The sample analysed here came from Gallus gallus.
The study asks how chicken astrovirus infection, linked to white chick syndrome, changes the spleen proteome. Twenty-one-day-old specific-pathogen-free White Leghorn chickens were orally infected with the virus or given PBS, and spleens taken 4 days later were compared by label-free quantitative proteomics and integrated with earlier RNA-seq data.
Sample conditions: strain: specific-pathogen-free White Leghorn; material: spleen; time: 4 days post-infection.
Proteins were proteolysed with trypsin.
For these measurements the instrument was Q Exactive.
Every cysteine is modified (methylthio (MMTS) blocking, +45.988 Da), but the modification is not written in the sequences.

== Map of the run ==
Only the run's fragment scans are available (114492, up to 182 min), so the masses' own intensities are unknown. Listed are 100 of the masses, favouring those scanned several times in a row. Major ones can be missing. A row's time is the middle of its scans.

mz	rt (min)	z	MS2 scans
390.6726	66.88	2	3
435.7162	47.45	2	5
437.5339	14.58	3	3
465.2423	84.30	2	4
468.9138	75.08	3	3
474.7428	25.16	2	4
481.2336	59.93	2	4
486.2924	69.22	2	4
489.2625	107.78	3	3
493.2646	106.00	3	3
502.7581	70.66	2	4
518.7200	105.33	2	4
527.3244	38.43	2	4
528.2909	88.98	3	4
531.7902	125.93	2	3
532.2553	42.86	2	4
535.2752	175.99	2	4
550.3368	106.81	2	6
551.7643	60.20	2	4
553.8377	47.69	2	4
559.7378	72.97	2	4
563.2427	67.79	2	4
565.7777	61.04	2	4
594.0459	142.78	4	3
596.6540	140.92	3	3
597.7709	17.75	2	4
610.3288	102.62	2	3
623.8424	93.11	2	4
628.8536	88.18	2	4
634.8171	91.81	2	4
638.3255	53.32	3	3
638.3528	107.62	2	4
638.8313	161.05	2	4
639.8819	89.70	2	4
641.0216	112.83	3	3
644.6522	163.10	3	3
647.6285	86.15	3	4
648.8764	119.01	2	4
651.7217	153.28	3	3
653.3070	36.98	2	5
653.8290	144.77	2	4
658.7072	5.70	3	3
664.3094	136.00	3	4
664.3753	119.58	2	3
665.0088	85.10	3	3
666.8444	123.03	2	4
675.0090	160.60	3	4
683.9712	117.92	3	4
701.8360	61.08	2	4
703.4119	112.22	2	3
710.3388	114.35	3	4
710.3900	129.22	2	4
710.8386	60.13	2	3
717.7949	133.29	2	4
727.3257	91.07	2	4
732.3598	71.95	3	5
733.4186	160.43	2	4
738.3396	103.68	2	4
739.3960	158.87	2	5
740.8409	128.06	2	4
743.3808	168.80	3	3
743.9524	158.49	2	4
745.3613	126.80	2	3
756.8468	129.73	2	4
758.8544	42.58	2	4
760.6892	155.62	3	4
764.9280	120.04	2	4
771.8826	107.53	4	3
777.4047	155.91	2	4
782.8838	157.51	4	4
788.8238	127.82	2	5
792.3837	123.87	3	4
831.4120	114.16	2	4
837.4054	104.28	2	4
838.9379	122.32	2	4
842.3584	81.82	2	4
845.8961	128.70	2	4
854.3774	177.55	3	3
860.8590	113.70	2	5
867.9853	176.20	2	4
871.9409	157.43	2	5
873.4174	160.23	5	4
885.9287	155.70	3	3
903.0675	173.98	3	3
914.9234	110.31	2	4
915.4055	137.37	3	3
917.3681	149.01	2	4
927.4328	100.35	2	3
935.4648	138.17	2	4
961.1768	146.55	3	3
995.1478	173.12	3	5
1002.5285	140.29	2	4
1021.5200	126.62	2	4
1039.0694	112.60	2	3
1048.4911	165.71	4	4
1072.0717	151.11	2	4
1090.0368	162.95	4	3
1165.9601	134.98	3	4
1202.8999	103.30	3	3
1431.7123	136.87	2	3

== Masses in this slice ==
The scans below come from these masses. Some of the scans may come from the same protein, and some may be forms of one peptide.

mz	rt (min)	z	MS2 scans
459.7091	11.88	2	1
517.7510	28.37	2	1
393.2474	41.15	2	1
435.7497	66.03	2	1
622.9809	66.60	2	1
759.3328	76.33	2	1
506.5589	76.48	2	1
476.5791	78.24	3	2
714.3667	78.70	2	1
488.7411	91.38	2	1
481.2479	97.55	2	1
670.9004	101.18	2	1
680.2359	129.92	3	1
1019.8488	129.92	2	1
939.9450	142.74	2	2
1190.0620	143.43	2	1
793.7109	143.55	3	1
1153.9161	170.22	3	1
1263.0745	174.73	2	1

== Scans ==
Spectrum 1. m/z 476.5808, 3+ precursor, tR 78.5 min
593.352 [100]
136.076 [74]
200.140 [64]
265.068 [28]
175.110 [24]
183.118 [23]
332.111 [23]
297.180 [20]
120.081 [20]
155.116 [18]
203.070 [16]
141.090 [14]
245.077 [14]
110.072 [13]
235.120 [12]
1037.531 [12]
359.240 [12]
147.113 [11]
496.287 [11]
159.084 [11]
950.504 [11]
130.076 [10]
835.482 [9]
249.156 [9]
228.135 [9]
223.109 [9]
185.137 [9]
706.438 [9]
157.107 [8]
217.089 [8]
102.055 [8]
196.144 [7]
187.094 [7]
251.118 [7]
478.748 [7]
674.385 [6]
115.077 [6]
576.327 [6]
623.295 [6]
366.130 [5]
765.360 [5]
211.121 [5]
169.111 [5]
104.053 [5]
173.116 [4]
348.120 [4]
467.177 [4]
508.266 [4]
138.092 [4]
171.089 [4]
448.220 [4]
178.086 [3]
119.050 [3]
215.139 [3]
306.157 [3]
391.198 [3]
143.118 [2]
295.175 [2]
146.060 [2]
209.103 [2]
Ranking:
- NLYSDEIPHALR (secure, 99%)
From: Eukaryotic translation initiation factor 3 subunit E (EIF3E, Q5ZLA5)
Marked peaks: Imm-E = 102.06, Imm-H = 110.07, Imm-Y = 136.08, y1-H2O = 157.11, a2 = 200.14, int HA = 209.10, b2 = 228.14, int PH = 235.12, int DE = 245.08, y5++ = 297.18, int PHA = 306.16, int SDE = 332.11, int YSD-H2O = 348.12, y3 = 359.24, int YSD = 366.13, b3 = 391.20, y5-NH3 = 576.33, y5 = 593.35, y6 = 706.44, y7 = 835.48, y8 = 950.50, y9 = 1037.53

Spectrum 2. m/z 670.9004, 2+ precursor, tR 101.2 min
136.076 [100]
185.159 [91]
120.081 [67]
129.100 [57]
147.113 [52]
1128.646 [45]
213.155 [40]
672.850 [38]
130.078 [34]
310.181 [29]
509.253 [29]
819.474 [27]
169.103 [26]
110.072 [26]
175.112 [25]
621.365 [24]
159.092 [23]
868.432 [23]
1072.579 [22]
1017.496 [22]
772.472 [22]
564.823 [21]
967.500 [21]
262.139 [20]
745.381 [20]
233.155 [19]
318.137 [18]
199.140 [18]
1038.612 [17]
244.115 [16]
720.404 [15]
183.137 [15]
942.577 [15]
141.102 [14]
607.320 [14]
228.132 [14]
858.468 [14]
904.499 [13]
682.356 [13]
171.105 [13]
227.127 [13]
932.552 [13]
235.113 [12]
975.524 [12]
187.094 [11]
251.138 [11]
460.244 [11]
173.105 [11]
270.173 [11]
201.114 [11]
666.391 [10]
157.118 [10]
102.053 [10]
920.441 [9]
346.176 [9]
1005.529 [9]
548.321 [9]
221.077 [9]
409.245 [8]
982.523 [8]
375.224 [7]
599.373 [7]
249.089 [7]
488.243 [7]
Ranking:
- VLGEGIHLLVYK (secure, 99%)
From: Poly(ADP-ribose) polymerase family member 9 (PARP9, A0A8V0ZDQ8)
Marked peaks: Imm-H = 110.07, Imm-Y = 136.08, y1 = 147.11, y2 = 310.18, y3 = 409.25, y10++ = 564.82, y11++ = 621.37, y6 = 772.47, b8 = 819.47, b9 = 932.55, y8 = 942.58, y10 = 1128.65

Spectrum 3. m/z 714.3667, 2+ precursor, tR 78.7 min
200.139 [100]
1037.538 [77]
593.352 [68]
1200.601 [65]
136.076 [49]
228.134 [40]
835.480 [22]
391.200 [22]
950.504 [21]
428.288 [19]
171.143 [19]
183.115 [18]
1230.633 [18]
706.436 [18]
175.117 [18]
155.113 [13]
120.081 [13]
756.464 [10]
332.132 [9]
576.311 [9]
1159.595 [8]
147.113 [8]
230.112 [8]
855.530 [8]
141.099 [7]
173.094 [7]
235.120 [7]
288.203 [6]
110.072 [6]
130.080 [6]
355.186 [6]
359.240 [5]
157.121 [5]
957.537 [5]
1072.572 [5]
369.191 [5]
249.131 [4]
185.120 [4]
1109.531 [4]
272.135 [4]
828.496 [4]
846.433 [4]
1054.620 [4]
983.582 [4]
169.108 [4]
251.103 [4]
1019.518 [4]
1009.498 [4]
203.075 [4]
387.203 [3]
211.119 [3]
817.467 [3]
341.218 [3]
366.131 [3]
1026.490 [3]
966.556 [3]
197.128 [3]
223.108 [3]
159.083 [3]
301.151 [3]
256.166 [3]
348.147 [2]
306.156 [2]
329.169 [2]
The same neutral mass as scan 1, in a different charge state and at about the same time. The peaks in common include that scan's b2, b3, y3, y5, y6, y7, y8 and y9.
Ranking:
- NLYSDEIPHALR (secure, 99%)
From: Eukaryotic translation initiation factor 3 subunit E (EIF3E, Q5ZLA5)
Marked peaks: Imm-H = 110.07, Imm-Y = 136.08, y1 = 175.12, a2 = 200.14, int YS-CO = 223.11, b2 = 228.13, int PH = 235.12, int YS = 251.10, y2 = 288.20, int PHA = 306.16, y3 = 359.24, int YSD = 366.13, b3 = 391.20, y5 = 593.35, y6 = 706.44, y7-H2O = 817.47, y7 = 835.48, y8 = 950.50, y9-H2O = 1019.52, y9 = 1037.54, y10 = 1200.60

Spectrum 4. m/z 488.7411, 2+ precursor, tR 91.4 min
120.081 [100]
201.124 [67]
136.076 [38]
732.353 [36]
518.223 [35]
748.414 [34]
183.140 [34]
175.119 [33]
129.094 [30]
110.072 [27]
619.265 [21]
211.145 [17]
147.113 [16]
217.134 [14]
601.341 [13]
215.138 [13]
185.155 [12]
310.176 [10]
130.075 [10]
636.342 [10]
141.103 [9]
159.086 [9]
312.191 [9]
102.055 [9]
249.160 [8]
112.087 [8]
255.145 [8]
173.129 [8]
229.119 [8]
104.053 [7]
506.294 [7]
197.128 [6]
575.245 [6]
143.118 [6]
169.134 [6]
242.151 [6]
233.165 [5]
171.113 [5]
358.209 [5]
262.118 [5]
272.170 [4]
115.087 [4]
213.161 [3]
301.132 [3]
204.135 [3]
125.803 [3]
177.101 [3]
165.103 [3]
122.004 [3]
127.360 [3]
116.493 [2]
Ranking:
- FPLTPCPR (secure, 98%)
From: Lysosomal acid phosphatase (ACP2, A0A8V0ZX41)
Marked peaks: Imm-R-NH3 = 112.09, Imm-F = 120.08, y1 = 175.12, a2 = 217.13, y2-NH3 = 255.15, y2 = 272.17, y5-H2O++ = 301.13, int PLT = 312.19, b3 = 358.21, y4 = 518.22, y5 = 619.27, y6 = 732.35

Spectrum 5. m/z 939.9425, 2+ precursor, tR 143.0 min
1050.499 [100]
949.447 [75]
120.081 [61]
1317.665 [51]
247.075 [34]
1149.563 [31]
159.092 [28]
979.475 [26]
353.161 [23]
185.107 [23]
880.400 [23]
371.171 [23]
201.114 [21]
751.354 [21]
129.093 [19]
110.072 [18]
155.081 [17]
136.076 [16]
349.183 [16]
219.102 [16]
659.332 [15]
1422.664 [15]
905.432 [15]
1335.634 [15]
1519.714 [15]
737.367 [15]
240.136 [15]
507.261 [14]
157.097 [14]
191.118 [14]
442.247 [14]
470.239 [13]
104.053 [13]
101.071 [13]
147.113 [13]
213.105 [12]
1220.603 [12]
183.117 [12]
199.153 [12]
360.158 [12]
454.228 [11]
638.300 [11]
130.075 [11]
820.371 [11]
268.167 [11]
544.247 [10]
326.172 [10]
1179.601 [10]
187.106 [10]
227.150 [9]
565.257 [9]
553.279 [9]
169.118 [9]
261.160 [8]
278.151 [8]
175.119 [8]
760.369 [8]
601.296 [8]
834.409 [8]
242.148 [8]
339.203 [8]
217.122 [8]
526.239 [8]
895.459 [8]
Ranking:
- MDLPSWVTPDVMTQMK (secure, 99%)
From: Lysosomal acid phosphatase (ACP2, A0A8V0ZX41)
Marked peaks: Imm-Q = 101.07, Imm-M = 104.05, y1 = 147.11, Imm-W = 159.09, b2 = 247.08, y2 = 278.15, int DLP = 326.17, int PSW-H2O = 353.16, b3 = 360.16, int PSW = 371.17, int PSWV = 470.24, y4 = 507.26, b5-H2O = 526.24, b5 = 544.25, y5 = 638.30, y11-H2O++ = 659.33, y6 = 737.37, y13-H2O++ = 751.35, y13++ = 760.37, y8 = 949.45, y9 = 1050.50, y10 = 1149.56, y11 = 1335.63, y12 = 1422.66, y13 = 1519.71

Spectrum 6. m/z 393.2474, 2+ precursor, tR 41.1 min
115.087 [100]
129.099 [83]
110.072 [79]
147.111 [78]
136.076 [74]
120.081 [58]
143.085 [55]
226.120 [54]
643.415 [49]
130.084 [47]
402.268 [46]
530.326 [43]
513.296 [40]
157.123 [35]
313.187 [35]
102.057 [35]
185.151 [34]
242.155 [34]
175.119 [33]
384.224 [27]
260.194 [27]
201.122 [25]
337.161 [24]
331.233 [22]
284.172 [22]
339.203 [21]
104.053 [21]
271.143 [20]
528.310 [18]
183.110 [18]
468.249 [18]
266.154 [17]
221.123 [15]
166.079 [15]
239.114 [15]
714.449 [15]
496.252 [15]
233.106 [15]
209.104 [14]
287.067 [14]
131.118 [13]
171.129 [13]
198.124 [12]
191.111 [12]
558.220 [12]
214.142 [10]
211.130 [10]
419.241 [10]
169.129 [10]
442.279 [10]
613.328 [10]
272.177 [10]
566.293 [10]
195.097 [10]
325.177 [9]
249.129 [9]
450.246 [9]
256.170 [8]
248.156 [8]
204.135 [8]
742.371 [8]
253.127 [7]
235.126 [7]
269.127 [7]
Ranking:
- AAQLAALK (secure, 99%)
From: Cilia- and flagella-associated protein 45 (CFAP45, A0A8V1AF87)
Marked peaks: a2 = 115.09, y1-NH3 = 130.08, y1 = 147.11, b3-H2O = 253.13, y2 = 260.19, b3 = 271.14, int AQL = 313.19, y3 = 331.23, b4 = 384.22, y4 = 402.27, y6 = 643.42, y7 = 714.45

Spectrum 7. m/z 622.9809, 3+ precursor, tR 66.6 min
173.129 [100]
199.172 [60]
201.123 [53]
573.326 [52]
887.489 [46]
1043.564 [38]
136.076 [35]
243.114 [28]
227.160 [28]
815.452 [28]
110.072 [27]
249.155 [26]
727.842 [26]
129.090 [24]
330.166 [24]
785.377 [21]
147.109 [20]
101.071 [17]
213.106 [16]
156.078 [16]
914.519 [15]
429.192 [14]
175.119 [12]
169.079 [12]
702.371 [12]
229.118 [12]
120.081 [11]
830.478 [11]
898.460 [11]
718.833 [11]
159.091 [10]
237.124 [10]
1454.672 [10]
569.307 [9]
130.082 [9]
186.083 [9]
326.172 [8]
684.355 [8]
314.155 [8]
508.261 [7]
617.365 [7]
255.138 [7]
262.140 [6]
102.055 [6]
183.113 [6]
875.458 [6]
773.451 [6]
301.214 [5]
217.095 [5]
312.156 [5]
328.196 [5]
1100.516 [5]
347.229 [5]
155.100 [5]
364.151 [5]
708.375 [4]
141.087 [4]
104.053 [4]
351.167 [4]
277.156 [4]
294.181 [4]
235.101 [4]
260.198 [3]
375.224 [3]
Ranking:
- LIGQPDTDQLSEGHLDK at M+1 (probable, 85%)
From: Poly(ADP-ribose) polymerase family member 9 (PARP9, A0A8V0ZDQ8)
Marked peaks: Imm-Q = 101.07, Imm-E = 102.06, Imm-H = 110.07, y2 = 262.14, y3 = 375.22, y5 = 569.31, y13-H2O++ = 718.83, y13++ = 727.84, y7 = 785.38, y8 = 898.46, y13 = 1454.67

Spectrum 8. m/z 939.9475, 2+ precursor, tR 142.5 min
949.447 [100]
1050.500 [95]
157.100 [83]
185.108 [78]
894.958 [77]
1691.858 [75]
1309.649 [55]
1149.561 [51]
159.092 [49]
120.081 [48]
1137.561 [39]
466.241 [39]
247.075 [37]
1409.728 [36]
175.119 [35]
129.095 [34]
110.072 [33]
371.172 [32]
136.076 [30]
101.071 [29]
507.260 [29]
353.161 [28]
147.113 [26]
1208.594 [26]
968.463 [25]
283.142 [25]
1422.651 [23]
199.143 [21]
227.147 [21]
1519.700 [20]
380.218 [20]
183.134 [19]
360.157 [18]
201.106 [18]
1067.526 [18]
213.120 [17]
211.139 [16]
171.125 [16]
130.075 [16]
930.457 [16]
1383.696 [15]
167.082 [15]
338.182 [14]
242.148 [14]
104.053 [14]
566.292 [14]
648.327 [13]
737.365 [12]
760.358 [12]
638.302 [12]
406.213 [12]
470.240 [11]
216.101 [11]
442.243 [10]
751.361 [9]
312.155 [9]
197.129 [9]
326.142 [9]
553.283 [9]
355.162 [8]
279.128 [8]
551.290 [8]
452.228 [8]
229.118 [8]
Same precursor as scan 5. The peaks in common include scan 5's y5, y6, y8, y9, y10, y12, y13 and y13++.
Ranking:
- MDLPSWVTPDVMTQMK (secure, 99%)
From: Lysosomal acid phosphatase (ACP2, A0A8V0ZX41)
Marked peaks: Imm-Q = 101.07, Imm-M = 104.05, y1 = 147.11, Imm-W = 159.09, b2 = 247.08, int PDV = 312.16, int PSW-H2O = 353.16, b3 = 360.16, int PSW = 371.17, y3 = 406.21, int PSWV = 470.24, y4 = 507.26, y10-H2O++ = 566.29, y5 = 638.30, y6 = 737.37, y13-H2O++ = 751.36, y13++ = 760.36, b8 = 930.46, y8 = 949.45, y9 = 1050.50, y10 = 1149.56, y12 = 1422.65, y13 = 1519.70

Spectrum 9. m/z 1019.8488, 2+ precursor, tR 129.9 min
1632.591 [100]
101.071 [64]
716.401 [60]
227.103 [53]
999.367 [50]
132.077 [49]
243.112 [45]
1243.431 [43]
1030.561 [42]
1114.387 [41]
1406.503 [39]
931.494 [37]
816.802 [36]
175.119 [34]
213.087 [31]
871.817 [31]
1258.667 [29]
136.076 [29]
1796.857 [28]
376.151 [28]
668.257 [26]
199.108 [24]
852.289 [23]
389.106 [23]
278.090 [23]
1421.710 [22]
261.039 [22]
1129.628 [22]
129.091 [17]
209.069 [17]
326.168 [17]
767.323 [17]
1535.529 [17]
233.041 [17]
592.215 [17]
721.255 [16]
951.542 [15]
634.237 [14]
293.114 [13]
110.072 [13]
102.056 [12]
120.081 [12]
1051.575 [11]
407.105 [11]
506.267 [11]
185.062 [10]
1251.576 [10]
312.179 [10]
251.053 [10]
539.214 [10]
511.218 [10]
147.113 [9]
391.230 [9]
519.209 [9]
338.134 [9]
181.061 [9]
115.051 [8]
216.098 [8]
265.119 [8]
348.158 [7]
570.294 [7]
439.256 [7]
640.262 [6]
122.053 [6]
Ranking:
- ECQPEYEDFMECMHR (secure, 99%)
From: NADH dehydrogenase [ubiquinone] iron-sulfur protein 5 (NDUFS5, A0A8V0Z382)
Marked peaks: Imm-Q = 101.07, a1 = 102.06, Imm-H = 110.07, Imm-F = 120.08, Imm-Y = 136.08, y1 = 175.12, a2 = 251.05, b2-H2O = 261.04, y2 = 312.18, b3 = 407.11, int PEYE = 519.21, y4 = 592.22, int PEYED = 634.24, y5 = 721.26, y12++ = 816.80, y6 = 852.29, y13-H2O++ = 871.82, y7 = 999.37, y8 = 1114.39, y9 = 1243.43, y10 = 1406.50, y11 = 1535.53, y12 = 1632.59
Probably mixed in: NQPDYYEVVSQPIDLMK/2 at m/z 1019.99, with y1 = 147.11, y4 = 506.27, y6 = 716.40, y8 = 931.49, y9 = 1030.56, y10 = 1129.63, y11 = 1258.67

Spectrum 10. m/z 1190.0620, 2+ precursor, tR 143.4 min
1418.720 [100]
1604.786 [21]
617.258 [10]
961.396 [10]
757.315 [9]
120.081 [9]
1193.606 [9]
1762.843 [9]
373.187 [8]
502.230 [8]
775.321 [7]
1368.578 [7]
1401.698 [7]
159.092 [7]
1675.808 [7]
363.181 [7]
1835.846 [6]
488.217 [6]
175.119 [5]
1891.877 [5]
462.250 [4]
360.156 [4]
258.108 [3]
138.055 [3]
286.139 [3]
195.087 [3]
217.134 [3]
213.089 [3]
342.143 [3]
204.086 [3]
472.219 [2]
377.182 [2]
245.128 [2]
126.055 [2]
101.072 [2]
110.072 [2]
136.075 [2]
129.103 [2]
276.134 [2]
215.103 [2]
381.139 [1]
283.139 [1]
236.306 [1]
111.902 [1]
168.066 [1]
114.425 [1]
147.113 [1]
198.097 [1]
Ranking:
- DPFQESAWPQGFGQLTQVGMR (secure, 99%)
From: Lysosomal acid phosphatase (ACP2, A0A8V0ZX41)
Marked peaks: Imm-Q = 101.07, Imm-F = 120.08, Imm-W = 159.09, y1 = 175.12, b2 = 213.09, int PF-CO = 217.13, int PF = 245.13, int QE = 258.11, int FQ = 276.13, int PQG = 283.14, b3-H2O = 342.14, b3 = 360.16, y3 = 363.18, int PFQ = 373.19, y4 = 462.25, b4 = 488.22, int PFQE = 502.23, b5 = 617.26, b7-H2O = 757.32, b7 = 775.32, b8 = 961.40, y11 = 1193.61, y13-NH3 = 1401.70, y13 = 1418.72, y14 = 1604.79, y15 = 1675.81, y16 = 1762.84, y17 = 1891.88

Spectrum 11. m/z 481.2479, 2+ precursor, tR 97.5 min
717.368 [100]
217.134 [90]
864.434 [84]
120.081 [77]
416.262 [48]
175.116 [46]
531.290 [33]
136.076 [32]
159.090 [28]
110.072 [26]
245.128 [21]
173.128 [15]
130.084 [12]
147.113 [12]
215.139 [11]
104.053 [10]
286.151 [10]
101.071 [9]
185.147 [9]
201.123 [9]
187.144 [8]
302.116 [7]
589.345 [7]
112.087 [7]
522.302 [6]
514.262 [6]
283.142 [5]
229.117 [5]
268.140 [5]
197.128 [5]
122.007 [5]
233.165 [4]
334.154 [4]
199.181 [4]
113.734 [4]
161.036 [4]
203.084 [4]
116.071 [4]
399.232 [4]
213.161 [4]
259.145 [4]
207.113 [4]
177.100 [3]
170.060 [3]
Ranking:
- PFWDLQR (secure, 99%)
From: NADH dehydrogenase [ubiquinone] iron-sulfur protein 5 (NDUFS5, A0A8V0Z382)
Marked peaks: Imm-Q = 101.07, Imm-R-NH3 = 112.09, Imm-F = 120.08, Imm-W = 159.09, y1 = 175.12, int DL-CO = 201.12, a2 = 217.13, int DL = 229.12, b2 = 245.13, y2-NH3 = 286.15, int WD = 302.12, int FW = 334.15, y3-NH3 = 399.23, y3 = 416.26, y4-NH3 = 514.26, y4 = 531.29, y5 = 717.37, y6 = 864.43

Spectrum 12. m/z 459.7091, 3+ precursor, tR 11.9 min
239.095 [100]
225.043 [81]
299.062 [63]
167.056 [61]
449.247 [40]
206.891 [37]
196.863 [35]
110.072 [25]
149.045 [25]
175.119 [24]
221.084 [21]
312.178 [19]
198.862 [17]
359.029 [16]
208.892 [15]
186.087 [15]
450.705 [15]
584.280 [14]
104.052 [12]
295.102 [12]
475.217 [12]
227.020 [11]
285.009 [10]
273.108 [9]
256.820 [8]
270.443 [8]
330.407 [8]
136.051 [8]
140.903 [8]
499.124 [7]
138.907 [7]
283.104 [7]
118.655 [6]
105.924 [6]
Ranking: unidentified

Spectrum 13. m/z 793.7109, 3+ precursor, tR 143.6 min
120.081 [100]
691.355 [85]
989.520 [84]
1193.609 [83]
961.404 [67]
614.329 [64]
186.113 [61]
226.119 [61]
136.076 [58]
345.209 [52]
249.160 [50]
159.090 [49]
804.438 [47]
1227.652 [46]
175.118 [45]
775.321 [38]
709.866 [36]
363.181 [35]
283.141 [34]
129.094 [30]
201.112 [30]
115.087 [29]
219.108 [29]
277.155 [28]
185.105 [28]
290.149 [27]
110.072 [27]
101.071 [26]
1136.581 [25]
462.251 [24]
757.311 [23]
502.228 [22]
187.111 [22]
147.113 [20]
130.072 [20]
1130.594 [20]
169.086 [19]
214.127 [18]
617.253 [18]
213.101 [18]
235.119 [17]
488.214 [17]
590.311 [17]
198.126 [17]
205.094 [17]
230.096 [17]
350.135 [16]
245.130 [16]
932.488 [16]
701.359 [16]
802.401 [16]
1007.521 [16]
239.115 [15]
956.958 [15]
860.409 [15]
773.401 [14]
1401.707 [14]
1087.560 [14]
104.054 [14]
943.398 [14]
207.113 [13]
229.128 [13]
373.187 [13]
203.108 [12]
The same neutral mass as scan 10, at another charge and at about the same time. The peaks in common include scan 10's b4, b5, b7, b8, y1, y3, y4 and y11.
Ranking:
- DPFQESAWPQGFGQLTQVGMR (secure, 99%)
From: Lysosomal acid phosphatase (ACP2, A0A8V0ZX41)
Marked peaks: Imm-Q = 101.07, Imm-M = 104.05, Imm-F = 120.08, Imm-W = 159.09, y1 = 175.12, int PQ = 226.12, int PF = 245.13, int PQG = 283.14, y3 = 363.18, int PFQ = 373.19, y4 = 462.25, b4 = 488.21, int PFQE = 502.23, y5 = 590.31, b5 = 617.25, y6 = 691.36, y13-NH3++ = 701.36, y13++ = 709.87, b7-H2O = 757.31, b7 = 775.32, y7 = 804.44, y8 = 932.49, b8-H2O = 943.40, b8 = 961.40, y9 = 989.52, y10 = 1136.58, y11 = 1193.61, y13-NH3 = 1401.71

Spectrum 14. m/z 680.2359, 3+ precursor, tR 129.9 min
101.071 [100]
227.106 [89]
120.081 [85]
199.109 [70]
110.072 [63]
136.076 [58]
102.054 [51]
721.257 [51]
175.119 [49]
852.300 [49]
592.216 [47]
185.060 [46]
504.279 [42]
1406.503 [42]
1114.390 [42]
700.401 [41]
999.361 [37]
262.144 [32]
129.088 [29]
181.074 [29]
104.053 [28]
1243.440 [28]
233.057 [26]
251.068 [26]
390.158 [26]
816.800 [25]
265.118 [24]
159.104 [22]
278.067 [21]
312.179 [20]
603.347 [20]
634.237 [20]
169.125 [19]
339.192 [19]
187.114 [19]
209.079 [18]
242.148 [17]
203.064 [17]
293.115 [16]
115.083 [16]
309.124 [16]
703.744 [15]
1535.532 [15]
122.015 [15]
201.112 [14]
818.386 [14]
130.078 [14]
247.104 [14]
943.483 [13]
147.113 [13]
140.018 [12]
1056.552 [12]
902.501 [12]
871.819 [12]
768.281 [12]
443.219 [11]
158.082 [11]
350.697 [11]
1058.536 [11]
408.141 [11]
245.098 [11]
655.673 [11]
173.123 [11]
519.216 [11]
The same neutral mass as scan 9, at another charge and at about the same time. Shared peaks include that scan's y5, y6, y7, y8, y9, y10, y11 and y12++.
Ranking:
- ECQPEYEDFMECMHR (secure, 99%)
From: NADH dehydrogenase [ubiquinone] iron-sulfur protein 5 (NDUFS5, A0A8V0Z382)
Marked peaks: Imm-Q = 101.07, a1 = 102.05, Imm-M = 104.05, Imm-H = 110.07, Imm-F = 120.08, Imm-Y = 136.08, y1 = 175.12, int EY-CO = 265.12, int EY = 293.12, y2 = 312.18, int YED = 408.14, y3 = 443.22, y4 = 592.22, int PEYED = 634.24, y10++ = 703.74, y5 = 721.26, y11++ = 768.28, y12++ = 816.80, y6 = 852.30, y13-H2O++ = 871.82, y7 = 999.36, y8 = 1114.39, y9 = 1243.44, y10 = 1406.50, y11 = 1535.53
Probably mixed in: ENPQLLQQISQHQEHFIHMLNEPVIESR/5 at m/z 679.74, with y4 = 504.28, y5 = 603.35, y6 = 700.40, y8 = 943.48

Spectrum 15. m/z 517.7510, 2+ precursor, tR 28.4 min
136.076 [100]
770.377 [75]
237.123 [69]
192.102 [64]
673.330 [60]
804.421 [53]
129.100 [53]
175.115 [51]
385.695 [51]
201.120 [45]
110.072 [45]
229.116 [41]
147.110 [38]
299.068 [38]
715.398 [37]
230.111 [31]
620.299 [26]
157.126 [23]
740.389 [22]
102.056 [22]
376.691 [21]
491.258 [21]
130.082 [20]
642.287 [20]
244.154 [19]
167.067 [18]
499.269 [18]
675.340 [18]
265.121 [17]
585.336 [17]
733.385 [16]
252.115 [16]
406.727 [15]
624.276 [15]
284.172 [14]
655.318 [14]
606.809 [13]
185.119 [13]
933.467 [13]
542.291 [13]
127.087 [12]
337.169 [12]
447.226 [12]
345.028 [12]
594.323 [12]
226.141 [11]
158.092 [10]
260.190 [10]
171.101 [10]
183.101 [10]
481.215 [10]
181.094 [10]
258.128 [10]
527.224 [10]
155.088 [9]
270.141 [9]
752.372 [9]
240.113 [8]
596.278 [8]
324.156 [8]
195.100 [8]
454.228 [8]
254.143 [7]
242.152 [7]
Ranking:
- YTPPEYHK (secure, 98%)
From: NADH dehydrogenase [ubiquinone] iron-sulfur protein 5 (NDUFS5, A0A8V0Z382)
Marked peaks: Imm-E = 102.06, Imm-H = 110.07, Imm-Y = 136.08, y1 = 147.11, a2 = 237.12, b2 = 265.12, y2 = 284.17, int PPE = 324.16, y5++ = 337.17, y6-H2O++ = 376.69, y6++ = 385.70, y3 = 447.23, int PEYH = 527.22, int PPEYH = 624.28, y5-H2O = 655.32, y5 = 673.33, y6-H2O = 752.37, y6 = 770.38

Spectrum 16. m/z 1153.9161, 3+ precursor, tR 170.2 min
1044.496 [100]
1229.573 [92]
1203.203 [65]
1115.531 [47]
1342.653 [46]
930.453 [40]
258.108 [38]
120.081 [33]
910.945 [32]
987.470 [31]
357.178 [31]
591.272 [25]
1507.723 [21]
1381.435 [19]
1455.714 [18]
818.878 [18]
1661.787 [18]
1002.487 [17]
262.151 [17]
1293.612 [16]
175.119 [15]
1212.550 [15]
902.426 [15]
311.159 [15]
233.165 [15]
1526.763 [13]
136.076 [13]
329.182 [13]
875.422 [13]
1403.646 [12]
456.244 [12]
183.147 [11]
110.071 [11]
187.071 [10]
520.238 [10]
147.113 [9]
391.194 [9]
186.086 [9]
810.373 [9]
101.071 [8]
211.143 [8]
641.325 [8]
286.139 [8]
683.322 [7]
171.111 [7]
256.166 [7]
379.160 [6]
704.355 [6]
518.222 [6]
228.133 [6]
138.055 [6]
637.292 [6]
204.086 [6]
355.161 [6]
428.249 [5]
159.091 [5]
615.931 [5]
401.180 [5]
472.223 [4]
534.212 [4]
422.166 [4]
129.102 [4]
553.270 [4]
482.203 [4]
Ranking:
- ADAVVNAANESLEHSGALALALLNAGGPEIAEESR (secure, 99%)
From: Poly(ADP-ribose) polymerase family member 9 (PARP9, A0A8V0ZDQ8)
Marked peaks: Imm-H = 110.07, int AV = 171.11, y1 = 175.12, int NA = 186.09, b2 = 187.07, int LN = 228.13, int ALA = 256.17, b3 = 258.11, y2 = 262.15, int DAV = 286.14, a4 = 329.18, b4 = 357.18, y3 = 391.19, a5 = 428.25, b5 = 456.24, y4 = 520.24, y5 = 591.27, b7 = 641.33, y6 = 704.36, b17-NH3++ = 810.37, b17++ = 818.88, b18++ = 875.42, b19-NH3++ = 902.43, b19++ = 910.95, y8 = 930.45, y9 = 987.47, y10 = 1044.50, y11 = 1115.53, y12-NH3 = 1212.55, y12 = 1229.57, y13 = 1342.65, b14-H2O = 1403.65, y15 = 1526.76

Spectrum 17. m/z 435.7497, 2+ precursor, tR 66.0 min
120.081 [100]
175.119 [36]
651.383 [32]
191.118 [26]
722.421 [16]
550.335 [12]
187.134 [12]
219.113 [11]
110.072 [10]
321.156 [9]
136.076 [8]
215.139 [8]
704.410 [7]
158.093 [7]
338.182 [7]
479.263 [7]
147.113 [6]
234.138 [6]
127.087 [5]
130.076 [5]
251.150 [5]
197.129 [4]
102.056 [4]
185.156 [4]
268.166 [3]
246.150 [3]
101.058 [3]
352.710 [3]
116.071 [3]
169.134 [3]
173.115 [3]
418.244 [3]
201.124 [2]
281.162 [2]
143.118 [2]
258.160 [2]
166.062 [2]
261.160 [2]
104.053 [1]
Ranking:
- FATLVYR at M+1 (secure, 98%)
From: Lysosomal acid phosphatase (ACP2, A0A8V0ZX41)
Marked peaks: Imm-F = 120.08, Imm-Y = 136.08, y1-NH3 = 158.09, y1 = 175.12, a2 = 191.12, int TL-H2O = 197.13, int TL = 215.14, b2 = 219.11, y2-NH3 = 321.16, y2 = 338.18, y6-H2O++ = 352.71, y4 = 550.34, y5 = 651.38, y6-H2O = 704.41, y6 = 722.42

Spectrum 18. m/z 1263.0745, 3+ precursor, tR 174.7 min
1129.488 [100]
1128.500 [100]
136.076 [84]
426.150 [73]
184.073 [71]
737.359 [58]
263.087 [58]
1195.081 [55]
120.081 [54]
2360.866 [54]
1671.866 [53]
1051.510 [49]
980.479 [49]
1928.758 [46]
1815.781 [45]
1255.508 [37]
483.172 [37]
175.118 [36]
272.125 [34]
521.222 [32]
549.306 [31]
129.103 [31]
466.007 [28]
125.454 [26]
Ranking: none found

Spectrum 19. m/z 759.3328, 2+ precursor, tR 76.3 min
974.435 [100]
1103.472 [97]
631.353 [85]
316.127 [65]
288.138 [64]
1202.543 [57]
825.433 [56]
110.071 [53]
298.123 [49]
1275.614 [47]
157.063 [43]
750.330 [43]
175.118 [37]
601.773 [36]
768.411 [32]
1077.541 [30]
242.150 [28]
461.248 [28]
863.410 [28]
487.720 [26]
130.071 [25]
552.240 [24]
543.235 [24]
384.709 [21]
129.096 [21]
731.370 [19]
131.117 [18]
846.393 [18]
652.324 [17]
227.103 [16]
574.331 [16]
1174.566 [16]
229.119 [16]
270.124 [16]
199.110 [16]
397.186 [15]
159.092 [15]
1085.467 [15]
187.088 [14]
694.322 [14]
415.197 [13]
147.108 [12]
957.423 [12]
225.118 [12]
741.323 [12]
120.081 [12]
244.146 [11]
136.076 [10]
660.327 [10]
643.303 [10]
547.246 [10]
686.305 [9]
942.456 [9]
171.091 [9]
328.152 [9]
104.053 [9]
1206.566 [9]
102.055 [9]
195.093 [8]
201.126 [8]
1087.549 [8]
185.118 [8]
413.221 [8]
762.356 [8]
Ranking:
- EWVECGHGLGQTR (secure, 99%)
From: NADH dehydrogenase [ubiquinone] iron-sulfur protein 5 (NDUFS5, A0A8V0Z382)
Marked peaks: a1 = 102.06, Imm-H = 110.07, Imm-W = 159.09, y1 = 175.12, int VE = 229.12, a2 = 288.14, b2 = 316.13, y7++ = 384.71, b3-H2O = 397.19, y8++ = 413.22, b3 = 415.20, y4 = 461.25, y9++ = 487.72, y10-H2O++ = 543.24, y10++ = 552.24, y5 = 574.33, y11++ = 601.77, y6 = 631.35, y12-NH3++ = 686.31, p-H2O++ = 750.33, y7 = 768.41, y8 = 825.43, y9 = 974.44, y10-H2O = 1085.47, y10 = 1103.47, y11 = 1202.54

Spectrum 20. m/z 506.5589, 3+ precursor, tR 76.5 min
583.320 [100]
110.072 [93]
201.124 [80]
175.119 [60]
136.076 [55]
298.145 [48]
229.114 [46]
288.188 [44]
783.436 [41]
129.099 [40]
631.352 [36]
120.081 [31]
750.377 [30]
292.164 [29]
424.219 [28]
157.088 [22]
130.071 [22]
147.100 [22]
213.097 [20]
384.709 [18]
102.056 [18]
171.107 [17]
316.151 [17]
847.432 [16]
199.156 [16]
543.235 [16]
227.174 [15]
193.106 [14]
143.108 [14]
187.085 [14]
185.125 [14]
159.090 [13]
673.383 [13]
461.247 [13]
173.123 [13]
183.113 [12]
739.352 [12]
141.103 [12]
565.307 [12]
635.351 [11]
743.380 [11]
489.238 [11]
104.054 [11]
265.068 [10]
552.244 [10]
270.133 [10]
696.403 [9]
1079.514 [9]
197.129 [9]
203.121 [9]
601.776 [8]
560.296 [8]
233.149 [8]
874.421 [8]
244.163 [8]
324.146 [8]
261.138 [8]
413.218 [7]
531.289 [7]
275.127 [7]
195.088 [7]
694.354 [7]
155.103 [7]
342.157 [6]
Same neutral mass as scan 19, in a different charge state and at about the same time. Recurring here: that scan's y1, y4, y6, y7++, y8++, y10++ and y11++.
Ranking:
- EWVECGHGLGQTR (secure, 99%)
From: NADH dehydrogenase [ubiquinone] iron-sulfur protein 5 (NDUFS5, A0A8V0Z382)
Marked peaks: a1 = 102.06, Imm-H = 110.07, Imm-W = 159.09, y1 = 175.12, y7++ = 384.71, y8++ = 413.22, y4 = 461.25, y10-H2O++ = 543.24, y10++ = 552.24, y11++ = 601.78, y6 = 631.35

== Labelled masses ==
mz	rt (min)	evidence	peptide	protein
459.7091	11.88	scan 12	unknown	-
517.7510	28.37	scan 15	YTPPEYHK	NDUFS5
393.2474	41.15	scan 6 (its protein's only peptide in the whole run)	AAQLAALK	CFAP45 (rests on one peptide)
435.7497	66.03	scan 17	FATLVYR at M+1	ACP2
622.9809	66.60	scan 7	LIGQPDTDQLSEGHLDK at M+1	PARP9
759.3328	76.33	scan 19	EWVECGHGLGQTR	NDUFS5
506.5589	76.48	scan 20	EWVECGHGLGQTR	NDUFS5
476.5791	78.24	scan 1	NLYSDEIPHALR	EIF3E
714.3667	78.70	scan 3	NLYSDEIPHALR	EIF3E
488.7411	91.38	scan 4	FPLTPCPR	ACP2
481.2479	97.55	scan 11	PFWDLQR	NDUFS5
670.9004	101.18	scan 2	VLGEGIHLLVYK	PARP9
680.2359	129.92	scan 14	ECQPEYEDFMECMHR	NDUFS5
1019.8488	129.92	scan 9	ECQPEYEDFMECMHR	NDUFS5
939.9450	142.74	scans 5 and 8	MDLPSWVTPDVMTQMK	ACP2
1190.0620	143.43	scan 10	DPFQESAWPQGFGQLTQVGMR	ACP2
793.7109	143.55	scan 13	DPFQESAWPQGFGQLTQVGMR	ACP2
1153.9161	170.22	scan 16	ADAVVNAANESLEHSGALALALLNAGGPEIAEESR	PARP9
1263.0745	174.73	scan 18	unknown	-

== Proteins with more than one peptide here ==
- Scans 2, 7 and 16: 3 peptides of Poly(ADP-ribose) polymerase family member 9 (PARP9, A0A8V0ZDQ8). These scans cover residues 83-94, 102-136 and 597-613 of its 808 residues.
- Scans 4, 5, 8, 10, 13 and 17: 4 peptides of Lysosomal acid phosphatase (ACP2, A0A8V0ZX41). These scans cover residues 30-36, 49-69, 149-156 and 213-228 of its 423 residues.
- Scans 9, 11, 14, 15, 19 and 20: 4 peptides of NADH dehydrogenase [ubiquinone] iron-sulfur protein 5 (NDUFS5, A0A8V0Z382). These scans cover residues 2-8, 39-51, 55-69 and 92-99 of its 113 residues.